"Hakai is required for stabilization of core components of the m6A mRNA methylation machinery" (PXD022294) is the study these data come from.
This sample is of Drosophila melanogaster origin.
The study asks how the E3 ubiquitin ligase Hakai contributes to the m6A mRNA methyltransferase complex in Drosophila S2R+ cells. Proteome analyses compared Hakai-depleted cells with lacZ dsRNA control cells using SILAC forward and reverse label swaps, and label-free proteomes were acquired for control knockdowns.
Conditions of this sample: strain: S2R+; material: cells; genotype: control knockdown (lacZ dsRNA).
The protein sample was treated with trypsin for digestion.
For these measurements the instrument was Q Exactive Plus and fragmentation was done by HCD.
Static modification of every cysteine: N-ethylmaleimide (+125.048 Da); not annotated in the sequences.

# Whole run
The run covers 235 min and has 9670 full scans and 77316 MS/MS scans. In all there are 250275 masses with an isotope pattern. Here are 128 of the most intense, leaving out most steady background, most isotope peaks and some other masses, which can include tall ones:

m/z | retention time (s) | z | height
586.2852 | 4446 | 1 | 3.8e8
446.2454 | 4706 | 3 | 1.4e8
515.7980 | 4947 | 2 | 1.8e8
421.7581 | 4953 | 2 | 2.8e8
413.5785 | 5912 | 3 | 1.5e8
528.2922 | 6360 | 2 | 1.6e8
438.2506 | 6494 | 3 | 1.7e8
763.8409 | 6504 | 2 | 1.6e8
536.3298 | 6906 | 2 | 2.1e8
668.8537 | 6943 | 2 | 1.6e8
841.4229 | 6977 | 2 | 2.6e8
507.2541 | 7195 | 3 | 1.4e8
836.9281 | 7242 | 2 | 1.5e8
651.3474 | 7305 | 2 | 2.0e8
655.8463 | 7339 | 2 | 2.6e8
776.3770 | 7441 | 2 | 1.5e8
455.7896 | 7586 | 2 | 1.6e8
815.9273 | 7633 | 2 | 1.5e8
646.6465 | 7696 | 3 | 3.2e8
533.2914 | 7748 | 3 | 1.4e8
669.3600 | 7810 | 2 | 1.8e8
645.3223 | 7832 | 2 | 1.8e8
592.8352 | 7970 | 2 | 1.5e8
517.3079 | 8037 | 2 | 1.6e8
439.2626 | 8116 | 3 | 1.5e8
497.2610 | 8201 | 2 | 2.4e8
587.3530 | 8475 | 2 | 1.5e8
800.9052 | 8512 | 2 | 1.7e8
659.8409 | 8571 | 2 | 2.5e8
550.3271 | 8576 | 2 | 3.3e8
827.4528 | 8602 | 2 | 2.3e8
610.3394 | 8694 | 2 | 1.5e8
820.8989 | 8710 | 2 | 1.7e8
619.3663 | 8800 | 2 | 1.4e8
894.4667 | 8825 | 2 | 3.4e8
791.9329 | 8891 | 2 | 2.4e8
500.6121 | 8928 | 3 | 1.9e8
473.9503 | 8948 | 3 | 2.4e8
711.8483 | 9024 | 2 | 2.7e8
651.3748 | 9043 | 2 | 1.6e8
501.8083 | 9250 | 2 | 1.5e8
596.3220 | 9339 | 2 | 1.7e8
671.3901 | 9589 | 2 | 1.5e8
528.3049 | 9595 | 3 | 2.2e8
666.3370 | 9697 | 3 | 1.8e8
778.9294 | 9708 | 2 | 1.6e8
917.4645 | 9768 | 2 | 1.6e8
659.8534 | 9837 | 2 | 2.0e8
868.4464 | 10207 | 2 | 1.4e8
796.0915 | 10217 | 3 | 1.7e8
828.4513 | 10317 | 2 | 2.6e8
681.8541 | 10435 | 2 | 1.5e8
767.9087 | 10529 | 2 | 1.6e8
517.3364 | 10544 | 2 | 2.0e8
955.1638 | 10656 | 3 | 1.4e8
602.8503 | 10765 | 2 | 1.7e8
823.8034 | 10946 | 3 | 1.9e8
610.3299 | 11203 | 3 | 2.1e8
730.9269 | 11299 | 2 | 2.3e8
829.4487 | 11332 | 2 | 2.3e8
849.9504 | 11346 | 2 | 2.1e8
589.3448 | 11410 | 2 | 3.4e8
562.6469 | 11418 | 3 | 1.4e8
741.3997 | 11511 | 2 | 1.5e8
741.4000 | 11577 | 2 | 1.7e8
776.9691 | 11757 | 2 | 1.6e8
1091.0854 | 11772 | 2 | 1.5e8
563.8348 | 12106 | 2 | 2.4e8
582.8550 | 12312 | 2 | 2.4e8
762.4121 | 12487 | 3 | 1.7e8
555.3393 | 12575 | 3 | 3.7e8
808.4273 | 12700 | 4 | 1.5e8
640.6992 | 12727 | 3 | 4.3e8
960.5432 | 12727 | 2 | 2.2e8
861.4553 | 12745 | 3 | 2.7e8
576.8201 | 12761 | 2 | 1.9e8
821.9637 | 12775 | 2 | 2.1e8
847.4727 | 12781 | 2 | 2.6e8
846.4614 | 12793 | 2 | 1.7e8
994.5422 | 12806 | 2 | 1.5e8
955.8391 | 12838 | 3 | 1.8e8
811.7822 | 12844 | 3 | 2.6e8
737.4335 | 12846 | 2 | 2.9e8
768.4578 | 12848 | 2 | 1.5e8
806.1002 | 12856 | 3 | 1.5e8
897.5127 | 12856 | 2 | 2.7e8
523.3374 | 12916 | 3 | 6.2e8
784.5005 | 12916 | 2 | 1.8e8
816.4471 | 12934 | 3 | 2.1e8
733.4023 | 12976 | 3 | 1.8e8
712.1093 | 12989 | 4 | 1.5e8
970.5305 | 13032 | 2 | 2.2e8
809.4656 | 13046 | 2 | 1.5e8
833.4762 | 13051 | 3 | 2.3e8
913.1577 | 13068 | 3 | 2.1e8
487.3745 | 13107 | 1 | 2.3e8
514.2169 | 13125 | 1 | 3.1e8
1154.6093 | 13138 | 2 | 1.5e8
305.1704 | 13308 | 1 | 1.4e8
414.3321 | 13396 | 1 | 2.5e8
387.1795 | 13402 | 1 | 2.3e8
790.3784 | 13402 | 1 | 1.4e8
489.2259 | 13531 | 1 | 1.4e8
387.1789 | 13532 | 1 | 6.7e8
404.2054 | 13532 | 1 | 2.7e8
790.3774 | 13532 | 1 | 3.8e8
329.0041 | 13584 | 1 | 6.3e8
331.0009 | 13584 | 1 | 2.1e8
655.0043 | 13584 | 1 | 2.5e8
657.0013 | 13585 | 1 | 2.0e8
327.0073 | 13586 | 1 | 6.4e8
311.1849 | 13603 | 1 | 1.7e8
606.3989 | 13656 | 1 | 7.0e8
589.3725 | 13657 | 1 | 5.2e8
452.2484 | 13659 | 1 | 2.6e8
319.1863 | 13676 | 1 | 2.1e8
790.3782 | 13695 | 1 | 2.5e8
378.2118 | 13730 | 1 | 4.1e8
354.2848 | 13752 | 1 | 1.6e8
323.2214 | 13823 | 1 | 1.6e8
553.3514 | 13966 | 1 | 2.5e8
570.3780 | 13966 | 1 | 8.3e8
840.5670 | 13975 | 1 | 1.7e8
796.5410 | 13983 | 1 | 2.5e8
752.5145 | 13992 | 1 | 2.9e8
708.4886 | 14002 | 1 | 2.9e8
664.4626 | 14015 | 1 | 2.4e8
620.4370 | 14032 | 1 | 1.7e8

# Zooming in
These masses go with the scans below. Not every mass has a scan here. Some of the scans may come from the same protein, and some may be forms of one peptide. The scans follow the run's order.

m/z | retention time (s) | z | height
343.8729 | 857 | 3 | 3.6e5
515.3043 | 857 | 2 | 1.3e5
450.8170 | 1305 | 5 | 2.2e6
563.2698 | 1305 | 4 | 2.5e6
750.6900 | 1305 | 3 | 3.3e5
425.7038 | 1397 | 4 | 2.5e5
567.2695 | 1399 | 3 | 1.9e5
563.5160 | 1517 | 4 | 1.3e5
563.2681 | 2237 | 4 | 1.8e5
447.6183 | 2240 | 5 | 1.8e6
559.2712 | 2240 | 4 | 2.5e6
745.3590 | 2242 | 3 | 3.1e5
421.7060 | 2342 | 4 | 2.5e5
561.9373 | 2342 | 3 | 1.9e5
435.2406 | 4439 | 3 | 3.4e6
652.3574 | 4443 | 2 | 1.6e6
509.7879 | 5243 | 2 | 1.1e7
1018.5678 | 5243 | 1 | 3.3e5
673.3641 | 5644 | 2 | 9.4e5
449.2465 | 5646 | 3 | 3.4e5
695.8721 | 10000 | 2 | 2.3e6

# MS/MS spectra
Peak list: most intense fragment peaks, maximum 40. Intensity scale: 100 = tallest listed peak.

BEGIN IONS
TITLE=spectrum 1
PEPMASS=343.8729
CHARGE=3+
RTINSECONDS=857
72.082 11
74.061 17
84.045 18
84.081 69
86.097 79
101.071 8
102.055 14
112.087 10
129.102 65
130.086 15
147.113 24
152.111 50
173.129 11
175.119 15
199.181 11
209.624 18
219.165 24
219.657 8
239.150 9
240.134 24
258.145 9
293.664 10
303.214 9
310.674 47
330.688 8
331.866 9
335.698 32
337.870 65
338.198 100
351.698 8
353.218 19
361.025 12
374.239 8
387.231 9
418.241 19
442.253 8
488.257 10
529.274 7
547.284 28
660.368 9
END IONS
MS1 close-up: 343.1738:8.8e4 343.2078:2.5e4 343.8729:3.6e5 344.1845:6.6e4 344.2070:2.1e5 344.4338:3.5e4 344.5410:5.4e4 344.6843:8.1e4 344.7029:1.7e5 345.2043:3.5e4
Peptide candidates:
  QKIIEDRK - very strong
Source protein: Eukaryotic translation initiation factor 3 subunit A (eIF3a, Q9VN25)
Annotated peaks:
74.061 y1++
84.045 imm(E-H2O)
84.081 imm(K-NH3)
86.097 imm(L/I)
101.071 a1
102.055 imm(E)
112.087 imm(R-NH3)
129.102 y1-H2O
130.086 y1-NH3
147.113 y1
152.111 y2++
209.624 y3++
239.150 b2-H2O
240.134 b2-NH3
303.214 y2
330.688 y5++
337.870 parent-H2O+++
338.198 parent-NH3+++
353.218 b3-NH3
387.231 y6++
418.241 y3
442.253 b7++
529.274 y4-H2O
547.284 y4
660.368 y5

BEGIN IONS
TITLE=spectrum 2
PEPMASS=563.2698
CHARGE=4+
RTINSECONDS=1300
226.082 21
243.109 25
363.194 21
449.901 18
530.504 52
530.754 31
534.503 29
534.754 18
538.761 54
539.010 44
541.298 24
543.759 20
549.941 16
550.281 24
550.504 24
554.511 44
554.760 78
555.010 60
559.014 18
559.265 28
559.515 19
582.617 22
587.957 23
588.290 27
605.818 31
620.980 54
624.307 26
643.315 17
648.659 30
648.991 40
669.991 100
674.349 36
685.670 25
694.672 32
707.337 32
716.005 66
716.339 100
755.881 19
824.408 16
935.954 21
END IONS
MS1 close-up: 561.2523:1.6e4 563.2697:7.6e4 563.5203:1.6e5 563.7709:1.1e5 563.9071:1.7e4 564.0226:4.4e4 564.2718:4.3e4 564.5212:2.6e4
Peptide candidates:
  NQM(ox)VNHYHEIKDREHQR - very strong
Source protein: Eukaryotic translation initiation factor 3 subunit A (eIF3a, Q9VN25)
Annotated peaks:
226.082 b2-NH3
243.109 b2
363.194 y5++
449.901 y10+++
541.298 y8++
549.941 y12+++
559.014 parent-NH3++++
559.265 parent-NH3++++ M+1
559.515 parent-NH3++++ M+2
587.957 y13+++
588.290 y13+++ M+1
605.818 y9++
620.980 y14+++
669.991 y15+++
674.349 y10++
755.881 y11++
824.408 y12++

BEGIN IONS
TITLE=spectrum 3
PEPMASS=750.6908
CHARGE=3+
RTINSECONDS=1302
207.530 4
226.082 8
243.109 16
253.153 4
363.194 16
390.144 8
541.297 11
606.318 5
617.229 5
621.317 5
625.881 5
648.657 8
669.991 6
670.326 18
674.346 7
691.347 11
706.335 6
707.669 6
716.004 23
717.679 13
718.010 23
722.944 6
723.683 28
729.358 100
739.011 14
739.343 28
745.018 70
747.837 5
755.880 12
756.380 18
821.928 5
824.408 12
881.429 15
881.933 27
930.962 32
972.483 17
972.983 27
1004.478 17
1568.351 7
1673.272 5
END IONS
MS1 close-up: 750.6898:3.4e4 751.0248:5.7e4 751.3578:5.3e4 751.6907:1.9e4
The same neutral mass as scan 2, in a different charge state and at about the same time. Shared peaks include that scan's b2, y5++, y8++, y10++, y11++, y12++ and y15+++.
Peptide candidates:
  NQM(ox)VNHYHEIKDREHQR - very strong
Source protein: Eukaryotic translation initiation factor 3 subunit A (eIF3a, Q9VN25)
Annotated peaks:
226.082 b2-NH3
243.109 b2
363.194 y5++
390.144 b3
541.297 y8++
669.991 y15+++
674.346 y10++
729.358 parent-CH4SO+++
745.018 parent-NH3+++
755.880 y11++
756.380 y11++ M+1
824.408 y12++
881.429 y13++
881.933 y13++ M+1
930.962 y14++
972.483 y15-CH4SO++
972.983 y15-CH4SO++ M+1
1004.478 y15++

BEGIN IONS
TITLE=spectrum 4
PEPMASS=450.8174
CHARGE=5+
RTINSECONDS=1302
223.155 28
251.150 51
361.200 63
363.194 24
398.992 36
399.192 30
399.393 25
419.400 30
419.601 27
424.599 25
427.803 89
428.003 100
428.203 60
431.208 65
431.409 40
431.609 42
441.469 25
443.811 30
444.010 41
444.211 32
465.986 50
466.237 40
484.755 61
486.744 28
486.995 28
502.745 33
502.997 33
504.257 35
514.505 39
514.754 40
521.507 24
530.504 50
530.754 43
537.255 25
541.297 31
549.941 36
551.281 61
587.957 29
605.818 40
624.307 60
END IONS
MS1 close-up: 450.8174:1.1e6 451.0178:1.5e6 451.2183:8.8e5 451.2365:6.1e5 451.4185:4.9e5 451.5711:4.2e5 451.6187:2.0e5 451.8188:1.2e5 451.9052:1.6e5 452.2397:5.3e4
Same neutral mass as scan 2, at another charge and at about the same time. Recurring here: that scan's y5++, y8++, y9++, y12+++ and y13+++.
Peptide candidates:
  NQM(ox)VNHYHEIKDREHQR - strong
Source protein: Eukaryotic translation initiation factor 3 subunit A (eIF3a, Q9VN25)
Annotated peaks:
361.200 y8+++
363.194 y5++
484.755 y7++
504.257 y11+++
541.297 y8++
549.941 y12+++
587.957 y13+++
605.818 y9++

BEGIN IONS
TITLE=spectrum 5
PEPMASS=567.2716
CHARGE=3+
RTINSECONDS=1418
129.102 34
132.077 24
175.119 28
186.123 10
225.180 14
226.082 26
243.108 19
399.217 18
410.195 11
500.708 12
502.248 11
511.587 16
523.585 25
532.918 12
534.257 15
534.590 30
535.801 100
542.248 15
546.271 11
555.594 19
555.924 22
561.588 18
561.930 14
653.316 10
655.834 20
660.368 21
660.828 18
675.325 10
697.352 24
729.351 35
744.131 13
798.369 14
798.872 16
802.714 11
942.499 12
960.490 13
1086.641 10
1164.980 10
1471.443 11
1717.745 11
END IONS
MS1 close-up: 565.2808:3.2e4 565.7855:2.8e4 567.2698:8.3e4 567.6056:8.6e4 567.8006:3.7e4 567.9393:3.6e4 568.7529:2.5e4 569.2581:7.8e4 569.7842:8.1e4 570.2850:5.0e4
Against scan 3, the neutral mass is about 550.26 Da lighter. The peaks in common include scan 3's b2. Shifted by that mass, divided by the ion's charge: scan 3's y10++ to 399.217 (y6++ here), y14++ to 655.834 (y10++ here), y15++ to 729.351 (y11++ here).
Peptide candidates:
  NQM(ox)VNHYHEIKDR - very strong
Source protein: Eukaryotic translation initiation factor 3 subunit A (eIF3a, Q9VN25)
Annotated peaks:
175.119 y1
226.082 b2-NH3
243.108 b2
399.217 y6++
655.834 y10++
660.368 y5
697.352 y11-CH4SO++
729.351 y11++
960.490 y7

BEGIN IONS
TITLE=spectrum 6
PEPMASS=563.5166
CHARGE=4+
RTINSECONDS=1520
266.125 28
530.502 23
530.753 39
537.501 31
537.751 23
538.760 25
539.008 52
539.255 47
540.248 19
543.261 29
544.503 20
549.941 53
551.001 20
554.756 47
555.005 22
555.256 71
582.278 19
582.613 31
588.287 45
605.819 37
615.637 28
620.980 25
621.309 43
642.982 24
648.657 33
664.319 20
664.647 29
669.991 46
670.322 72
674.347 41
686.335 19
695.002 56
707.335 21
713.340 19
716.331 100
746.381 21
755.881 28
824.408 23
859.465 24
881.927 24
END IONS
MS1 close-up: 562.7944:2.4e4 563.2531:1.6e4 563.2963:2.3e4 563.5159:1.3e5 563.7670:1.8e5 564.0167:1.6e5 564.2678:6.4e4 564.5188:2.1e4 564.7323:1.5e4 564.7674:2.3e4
Peptide candidates:
  NQM(ox)VN(deam)HYHEIKDREHQR - weak
  NQ(deam)M(ox)VNHYHEIKDREHQR - very weak
  N(deam)QM(ox)VNHYHEIKDREHQR - very weak
The site of the modification is ambiguous.
Source protein: Eukaryotic translation initiation factor 3 subunit A (eIF3a, Q9VN25)
Annotated peaks, taking the likeliest candidate:
543.261 internal-YHEI
549.941 y12+++
588.287 y13+++
605.819 y9++
621.309 y14+++
670.322 y15+++
674.347 y10++
755.881 y11++
824.408 y12++
881.927 y13++

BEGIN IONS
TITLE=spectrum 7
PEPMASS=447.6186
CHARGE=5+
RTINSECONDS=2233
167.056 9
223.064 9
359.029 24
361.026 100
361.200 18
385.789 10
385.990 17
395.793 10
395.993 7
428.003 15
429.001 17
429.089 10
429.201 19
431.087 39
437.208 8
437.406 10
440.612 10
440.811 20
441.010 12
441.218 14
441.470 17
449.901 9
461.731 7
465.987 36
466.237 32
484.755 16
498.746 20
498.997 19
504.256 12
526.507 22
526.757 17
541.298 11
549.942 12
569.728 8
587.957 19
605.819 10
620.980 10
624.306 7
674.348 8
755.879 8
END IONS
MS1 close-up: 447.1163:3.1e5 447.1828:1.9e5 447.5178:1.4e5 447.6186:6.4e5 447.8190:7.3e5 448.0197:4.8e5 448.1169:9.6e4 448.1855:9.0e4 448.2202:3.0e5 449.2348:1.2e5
Against scan 2, this peptide measures about 15.99 Da lighter. The peaks in common include scan 2's y8++, y9++, y10++, y10+++, y11++, y12+++, y13+++ and y14+++.
Peptide candidates:
  NQMVNHYHEIKDREHQR - very strong
Source protein: Eukaryotic translation initiation factor 3 subunit A (eIF3a, Q9VN25)
Annotated peaks:
361.200 y8+++
449.901 y10+++
484.755 y7++
504.256 y11+++
541.298 y8++
549.942 y12+++
587.957 y13+++
605.819 y9++
620.980 y14+++
674.348 y10++
755.879 y11++

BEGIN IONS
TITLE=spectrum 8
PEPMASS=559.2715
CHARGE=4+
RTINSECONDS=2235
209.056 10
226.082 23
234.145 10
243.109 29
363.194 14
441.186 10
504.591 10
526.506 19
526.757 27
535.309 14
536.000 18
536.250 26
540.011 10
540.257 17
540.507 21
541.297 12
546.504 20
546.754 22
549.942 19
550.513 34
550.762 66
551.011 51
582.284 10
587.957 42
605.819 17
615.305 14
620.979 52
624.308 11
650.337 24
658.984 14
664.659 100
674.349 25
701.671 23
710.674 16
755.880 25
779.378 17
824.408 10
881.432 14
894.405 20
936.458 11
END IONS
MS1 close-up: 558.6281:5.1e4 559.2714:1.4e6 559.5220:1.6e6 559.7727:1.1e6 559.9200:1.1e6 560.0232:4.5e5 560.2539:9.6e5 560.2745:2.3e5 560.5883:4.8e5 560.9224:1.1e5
The same neutral mass as scan 7, at another charge and at about the same time. The peaks in common include that scan's y8++, y9++, y10++, y11++, y12+++, y13+++ and y14+++.
Peptide candidates:
  NQMVNHYHEIKDREHQR - very strong
Source protein: Eukaryotic translation initiation factor 3 subunit A (eIF3a, Q9VN25)
Annotated peaks:
226.082 b2-NH3
243.109 b2
363.194 y5++
541.297 y8++
549.942 y12+++
587.957 y13+++
605.819 y9++
620.979 y14+++
664.659 y15+++
674.349 y10++
755.880 y11++
824.408 y12++
881.432 y13++
Probably co-isolated: QKPEDDADEDSTLSK, 3+, precursor 559.92. Ions: y2 234.145, y5 535.309, y6 650.337, y7 779.378, y8 894.405

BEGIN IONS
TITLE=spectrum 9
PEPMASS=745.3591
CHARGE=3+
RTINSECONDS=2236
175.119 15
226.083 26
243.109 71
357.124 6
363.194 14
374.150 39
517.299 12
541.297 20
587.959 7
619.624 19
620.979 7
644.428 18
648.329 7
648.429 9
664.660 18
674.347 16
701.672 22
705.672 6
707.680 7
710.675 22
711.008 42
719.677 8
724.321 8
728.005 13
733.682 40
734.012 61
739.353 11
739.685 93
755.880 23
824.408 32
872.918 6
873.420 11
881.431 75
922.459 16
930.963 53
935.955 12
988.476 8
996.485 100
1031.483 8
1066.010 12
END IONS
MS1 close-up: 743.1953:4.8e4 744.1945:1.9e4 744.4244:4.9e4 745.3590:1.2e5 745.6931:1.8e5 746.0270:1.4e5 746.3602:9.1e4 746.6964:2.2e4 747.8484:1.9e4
Same neutral mass as scan 7, in a different charge state and at about the same time. The peaks in common include scan 7's y8++, y10++, y11++ and y14+++.
Peptide candidates:
  NQMVNHYHEIKDREHQR - very strong
Source protein: Eukaryotic translation initiation factor 3 subunit A (eIF3a, Q9VN25)
Annotated peaks:
175.119 y1
226.083 b2-NH3
243.109 b2
357.124 b3-NH3
363.194 y5++
374.150 b3
541.297 y8++
620.979 y14+++
664.660 y15+++
674.347 y10++
724.321 b6
739.353 parent-H2O+++
739.685 parent-NH3+++
755.880 y11++
824.408 y12++
872.918 y13-NH3++
873.420 y13-NH3++ M+1
881.431 y13++
922.459 y14-NH3++
930.963 y14++
996.485 y15++

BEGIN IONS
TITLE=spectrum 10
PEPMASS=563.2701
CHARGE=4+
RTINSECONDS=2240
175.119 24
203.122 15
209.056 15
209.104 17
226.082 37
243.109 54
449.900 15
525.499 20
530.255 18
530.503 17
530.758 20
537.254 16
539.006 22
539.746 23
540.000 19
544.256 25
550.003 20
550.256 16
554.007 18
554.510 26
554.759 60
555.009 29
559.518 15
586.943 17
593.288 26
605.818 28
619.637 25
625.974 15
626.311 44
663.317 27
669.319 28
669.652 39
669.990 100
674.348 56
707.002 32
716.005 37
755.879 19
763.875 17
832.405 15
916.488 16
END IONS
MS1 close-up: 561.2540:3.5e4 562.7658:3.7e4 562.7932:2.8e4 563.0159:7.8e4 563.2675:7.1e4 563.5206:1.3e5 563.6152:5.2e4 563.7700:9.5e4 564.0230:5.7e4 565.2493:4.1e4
The same neutral mass as scan 3, in a different charge state, but 16 min later. Shared peaks include that scan's b2, y10++, y11++ and y15+++.
Peptide candidates:
  NQM(ox)VNHYHEIKDREHQR - strong
Source protein: Eukaryotic translation initiation factor 3 subunit A (eIF3a, Q9VN25)
Annotated peaks:
175.119 y1
226.082 b2-NH3
243.109 b2
449.900 y10+++
605.818 y9++
669.990 y15+++
674.348 y10++
755.879 y11++

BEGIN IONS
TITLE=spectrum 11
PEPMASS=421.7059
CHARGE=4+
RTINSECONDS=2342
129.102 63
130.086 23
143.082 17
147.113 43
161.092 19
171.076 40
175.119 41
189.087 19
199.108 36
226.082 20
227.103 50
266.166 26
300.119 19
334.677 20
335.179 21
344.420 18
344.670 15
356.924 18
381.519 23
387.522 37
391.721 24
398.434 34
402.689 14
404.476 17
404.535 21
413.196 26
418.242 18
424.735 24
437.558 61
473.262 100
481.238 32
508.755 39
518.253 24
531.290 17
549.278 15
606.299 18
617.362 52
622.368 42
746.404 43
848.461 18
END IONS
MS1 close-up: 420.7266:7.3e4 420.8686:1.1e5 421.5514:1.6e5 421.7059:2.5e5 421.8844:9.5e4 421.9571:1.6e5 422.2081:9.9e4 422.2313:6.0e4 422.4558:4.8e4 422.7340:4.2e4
Relative to scan 9, the neutral mass is about 550.26 Da lighter. The peaks in common include that scan's y1. Moved by the same mass, divided by the ion's charge: that scan's y8++ to 266.166 (y4++ here), y12++ to 549.278 (y8++ here), y13++ to 606.299 (y9++ here), y14+++ to 437.558 (y10+++ here), y15+++ to 481.238 (y11+++ here).
Peptide candidates:
  NQMVNHYHEIKDR - very strong
Source protein: Eukaryotic translation initiation factor 3 subunit A (eIF3a, Q9VN25)
Annotated peaks:
175.119 y1
226.082 b2-NH3
266.166 y4++
404.535 y9+++
418.242 y3
437.558 y10+++
481.238 y11+++
549.278 y8++
606.299 y9++

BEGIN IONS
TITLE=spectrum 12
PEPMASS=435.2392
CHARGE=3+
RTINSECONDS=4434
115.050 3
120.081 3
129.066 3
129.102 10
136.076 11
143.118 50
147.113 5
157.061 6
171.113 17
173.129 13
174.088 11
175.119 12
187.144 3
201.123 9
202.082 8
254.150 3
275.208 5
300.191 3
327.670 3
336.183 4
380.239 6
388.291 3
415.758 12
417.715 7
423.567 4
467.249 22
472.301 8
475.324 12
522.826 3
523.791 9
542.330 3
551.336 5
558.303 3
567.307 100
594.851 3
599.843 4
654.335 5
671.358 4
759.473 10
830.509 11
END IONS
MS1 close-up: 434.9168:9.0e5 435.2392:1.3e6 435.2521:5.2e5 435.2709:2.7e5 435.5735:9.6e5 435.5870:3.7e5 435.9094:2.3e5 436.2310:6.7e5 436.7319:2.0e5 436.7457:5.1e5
Peptide candidates:
  AVSIVYPNRER - strong
Source protein: Eukaryotic translation initiation factor 3 subunit A (eIF3a, Q9VN25)
Annotated peaks:
136.076 imm(Y)
143.118 a2
171.113 b2
173.129 internal-SI-CO
175.119 y1
201.123 internal-SI
300.191 internal-VSI
327.670 y5-NH3++
336.183 y5++
417.715 y6++
467.249 y7++
523.791 y8++
558.303 y9-H2O++
567.307 y9++
654.335 y5-NH3
671.358 y5
Probably co-isolated: NSGTLAGNISIKK, 3+, precursor 434.92. Ions: y1 147.113, b2 202.082, y2 275.208, y3 388.291, y4 475.324, y7 759.473, y8 830.509

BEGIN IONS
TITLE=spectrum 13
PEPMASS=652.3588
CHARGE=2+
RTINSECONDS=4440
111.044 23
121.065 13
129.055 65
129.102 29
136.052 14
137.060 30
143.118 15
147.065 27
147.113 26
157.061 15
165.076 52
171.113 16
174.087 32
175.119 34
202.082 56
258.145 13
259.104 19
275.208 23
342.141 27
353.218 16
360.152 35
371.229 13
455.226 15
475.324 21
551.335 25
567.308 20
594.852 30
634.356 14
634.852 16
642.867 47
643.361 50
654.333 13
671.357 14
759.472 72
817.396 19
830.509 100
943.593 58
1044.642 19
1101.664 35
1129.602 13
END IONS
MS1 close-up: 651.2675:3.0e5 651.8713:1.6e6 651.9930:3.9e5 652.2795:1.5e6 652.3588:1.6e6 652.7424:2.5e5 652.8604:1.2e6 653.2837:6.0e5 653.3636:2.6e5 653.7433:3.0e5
Same neutral mass as scan 12, at another charge and at about the same time. Recurring here: that scan's b2, y1, y5 and y9++.
Peptide candidates:
  AVSIVYPNRER - very strong
Source protein: Eukaryotic translation initiation factor 3 subunit A (eIF3a, Q9VN25)
Annotated peaks:
143.118 a2
171.113 b2
175.119 y1
258.145 b3
353.218 b4-H2O
371.229 b4
567.308 y9++
643.361 parent-H2O++
654.333 y5-NH3
671.357 y5
817.396 y6-NH3
1129.602 b10
Probably co-isolated: NSGTLAGNISIKK, 2+, precursor 651.87. Ions: y1 147.113, b2 202.082, b3 259.104, y2 275.208, b4 360.152, y4 475.324, y7 759.472, y8 830.509, y9 943.593, y10 1044.642, y11 1101.664

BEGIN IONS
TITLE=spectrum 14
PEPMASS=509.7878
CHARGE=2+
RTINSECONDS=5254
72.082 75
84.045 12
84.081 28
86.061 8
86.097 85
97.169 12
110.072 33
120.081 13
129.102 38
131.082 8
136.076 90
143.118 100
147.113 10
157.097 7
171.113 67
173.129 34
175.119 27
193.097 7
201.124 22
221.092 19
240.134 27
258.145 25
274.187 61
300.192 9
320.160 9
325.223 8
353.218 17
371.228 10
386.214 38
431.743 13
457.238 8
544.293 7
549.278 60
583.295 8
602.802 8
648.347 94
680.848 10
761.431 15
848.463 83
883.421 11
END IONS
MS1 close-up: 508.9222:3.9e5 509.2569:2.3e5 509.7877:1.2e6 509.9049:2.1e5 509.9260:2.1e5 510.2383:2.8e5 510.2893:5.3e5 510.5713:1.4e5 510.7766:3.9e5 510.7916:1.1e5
Compared with scan 12, this peptide measures about 285.13 Da lighter. Shared peaks include that scan's b2 and y1. Shifted by that mass: that scan's y5 to 386.214 (y3 here).
Peptide candidates:
  AVSIVYPNR - very strong
Source protein: Eukaryotic translation initiation factor 3 subunit A (eIF3a, Q9VN25)
Annotated peaks:
72.082 imm(V)
86.097 imm(L/I)
136.076 imm(Y)
143.118 a2
171.113 b2
173.129 internal-SI-CO
175.119 y1
201.124 internal-SI
240.134 b3-H2O
258.145 b3
300.192 internal-VSI
353.218 b4-H2O
371.228 b4
386.214 y3
549.278 y4
648.347 y5
761.431 y6
848.463 y7

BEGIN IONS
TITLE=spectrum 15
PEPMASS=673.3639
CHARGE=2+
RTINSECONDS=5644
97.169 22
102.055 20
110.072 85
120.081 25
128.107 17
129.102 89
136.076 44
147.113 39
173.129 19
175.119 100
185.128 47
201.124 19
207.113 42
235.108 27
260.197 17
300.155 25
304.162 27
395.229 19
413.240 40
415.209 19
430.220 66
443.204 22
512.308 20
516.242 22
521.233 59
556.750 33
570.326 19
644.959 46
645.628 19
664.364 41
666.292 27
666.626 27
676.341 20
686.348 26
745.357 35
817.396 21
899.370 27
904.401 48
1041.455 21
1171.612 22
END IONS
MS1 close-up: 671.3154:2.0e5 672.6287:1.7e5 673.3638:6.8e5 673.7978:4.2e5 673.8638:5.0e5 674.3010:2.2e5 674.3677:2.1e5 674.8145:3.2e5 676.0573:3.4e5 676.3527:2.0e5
Compared with scan 13, this peptide measures about 42.01 Da heavier. The peaks in common include scan 13's y1. Shifted by that mass: that scan's b3 to 300.155, b4 to 413.240, b10 to 1171.612.
Peptide candidates:
  (ac)-AVSIVYPNRER - strong
Source protein: Eukaryotic translation initiation factor 3 subunit A (eIF3a, Q9VN25)
Annotated peaks:
102.055 imm(E)
136.076 imm(Y)
175.119 y1
185.128 a2
300.155 b3
304.162 y2
395.229 b4-H2O
413.240 b4
512.308 b5
664.364 parent-H2O++
817.396 y6-NH3
1171.612 b10

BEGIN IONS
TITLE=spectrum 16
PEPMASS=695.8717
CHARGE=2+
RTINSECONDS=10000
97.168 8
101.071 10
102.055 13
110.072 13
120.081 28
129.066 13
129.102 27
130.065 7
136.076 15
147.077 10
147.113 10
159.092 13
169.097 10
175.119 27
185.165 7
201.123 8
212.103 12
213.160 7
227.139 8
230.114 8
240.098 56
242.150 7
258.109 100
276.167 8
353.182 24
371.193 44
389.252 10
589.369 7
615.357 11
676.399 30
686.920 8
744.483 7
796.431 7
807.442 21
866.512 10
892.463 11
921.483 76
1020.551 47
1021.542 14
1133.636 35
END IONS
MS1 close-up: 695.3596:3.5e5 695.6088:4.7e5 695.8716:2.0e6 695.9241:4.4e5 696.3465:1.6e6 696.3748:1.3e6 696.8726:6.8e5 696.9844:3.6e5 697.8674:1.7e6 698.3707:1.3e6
Peptide candidates:
  (ac)-SQLVNMSTVLTR - strong
Source protein: Eukaryotic translation initiation factor 3 subunit A (eIF3a, Q9VN25)
Annotated peaks:
101.071 imm(Q)
102.055 a1
175.119 y1
185.165 internal-LV-CO
201.123 internal-TV
213.160 internal-LV
230.114 a2
240.098 b2-H2O
242.150 internal-QL
258.109 b2
276.167 y2
353.182 b3-H2O
371.193 b3
389.252 y3
589.369 y5
676.399 y6
807.442 y7
921.483 y8
1020.551 y9
1133.636 y10

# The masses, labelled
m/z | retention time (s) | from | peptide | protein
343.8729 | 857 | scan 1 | QKIIEDRK | eIF3a
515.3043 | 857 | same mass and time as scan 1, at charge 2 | QKIIEDRK | eIF3a
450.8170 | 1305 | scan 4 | NQM(ox)VNHYHEIKDREHQR | eIF3a
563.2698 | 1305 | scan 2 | NQM(ox)VNHYHEIKDREHQR | eIF3a
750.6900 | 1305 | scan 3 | NQM(ox)VNHYHEIKDREHQR | eIF3a
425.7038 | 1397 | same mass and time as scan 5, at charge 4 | NQM(ox)VNHYHEIKDR | eIF3a
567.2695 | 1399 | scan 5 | NQM(ox)VNHYHEIKDR | eIF3a
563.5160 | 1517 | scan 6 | NQM(ox)VN(deam)HYHEIKDREHQR (site uncertain) | eIF3a
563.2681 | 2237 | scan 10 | NQM(ox)VNHYHEIKDREHQR | eIF3a
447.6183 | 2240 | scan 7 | NQMVNHYHEIKDREHQR | eIF3a
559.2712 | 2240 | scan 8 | NQMVNHYHEIKDREHQR | eIF3a
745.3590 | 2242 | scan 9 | NQMVNHYHEIKDREHQR | eIF3a
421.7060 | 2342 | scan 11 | NQMVNHYHEIKDR | eIF3a
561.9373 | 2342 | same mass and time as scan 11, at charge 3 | NQMVNHYHEIKDR | eIF3a
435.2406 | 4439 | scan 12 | AVSIVYPNRER | eIF3a
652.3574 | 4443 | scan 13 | AVSIVYPNRER | eIF3a
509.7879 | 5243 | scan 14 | AVSIVYPNR | eIF3a
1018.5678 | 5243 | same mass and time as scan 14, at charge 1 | AVSIVYPNR | eIF3a
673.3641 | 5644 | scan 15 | (ac)-AVSIVYPNRER | eIF3a
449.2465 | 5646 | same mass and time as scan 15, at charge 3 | (ac)-AVSIVYPNRER | eIF3a
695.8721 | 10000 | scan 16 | (ac)-SQLVNMSTVLTR | eIF3a

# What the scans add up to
- Scans 1, 2, 3, 4, 5, 6, 7, 8, 9, 10, 11, 12, 13, 14, 15 and 16: 6 peptides of Eukaryotic translation initiation factor 3 subunit A (eIF3a, Q9VN25). These scans cover residues 524-546, 554-570 and 575-582 of its 1140 residues.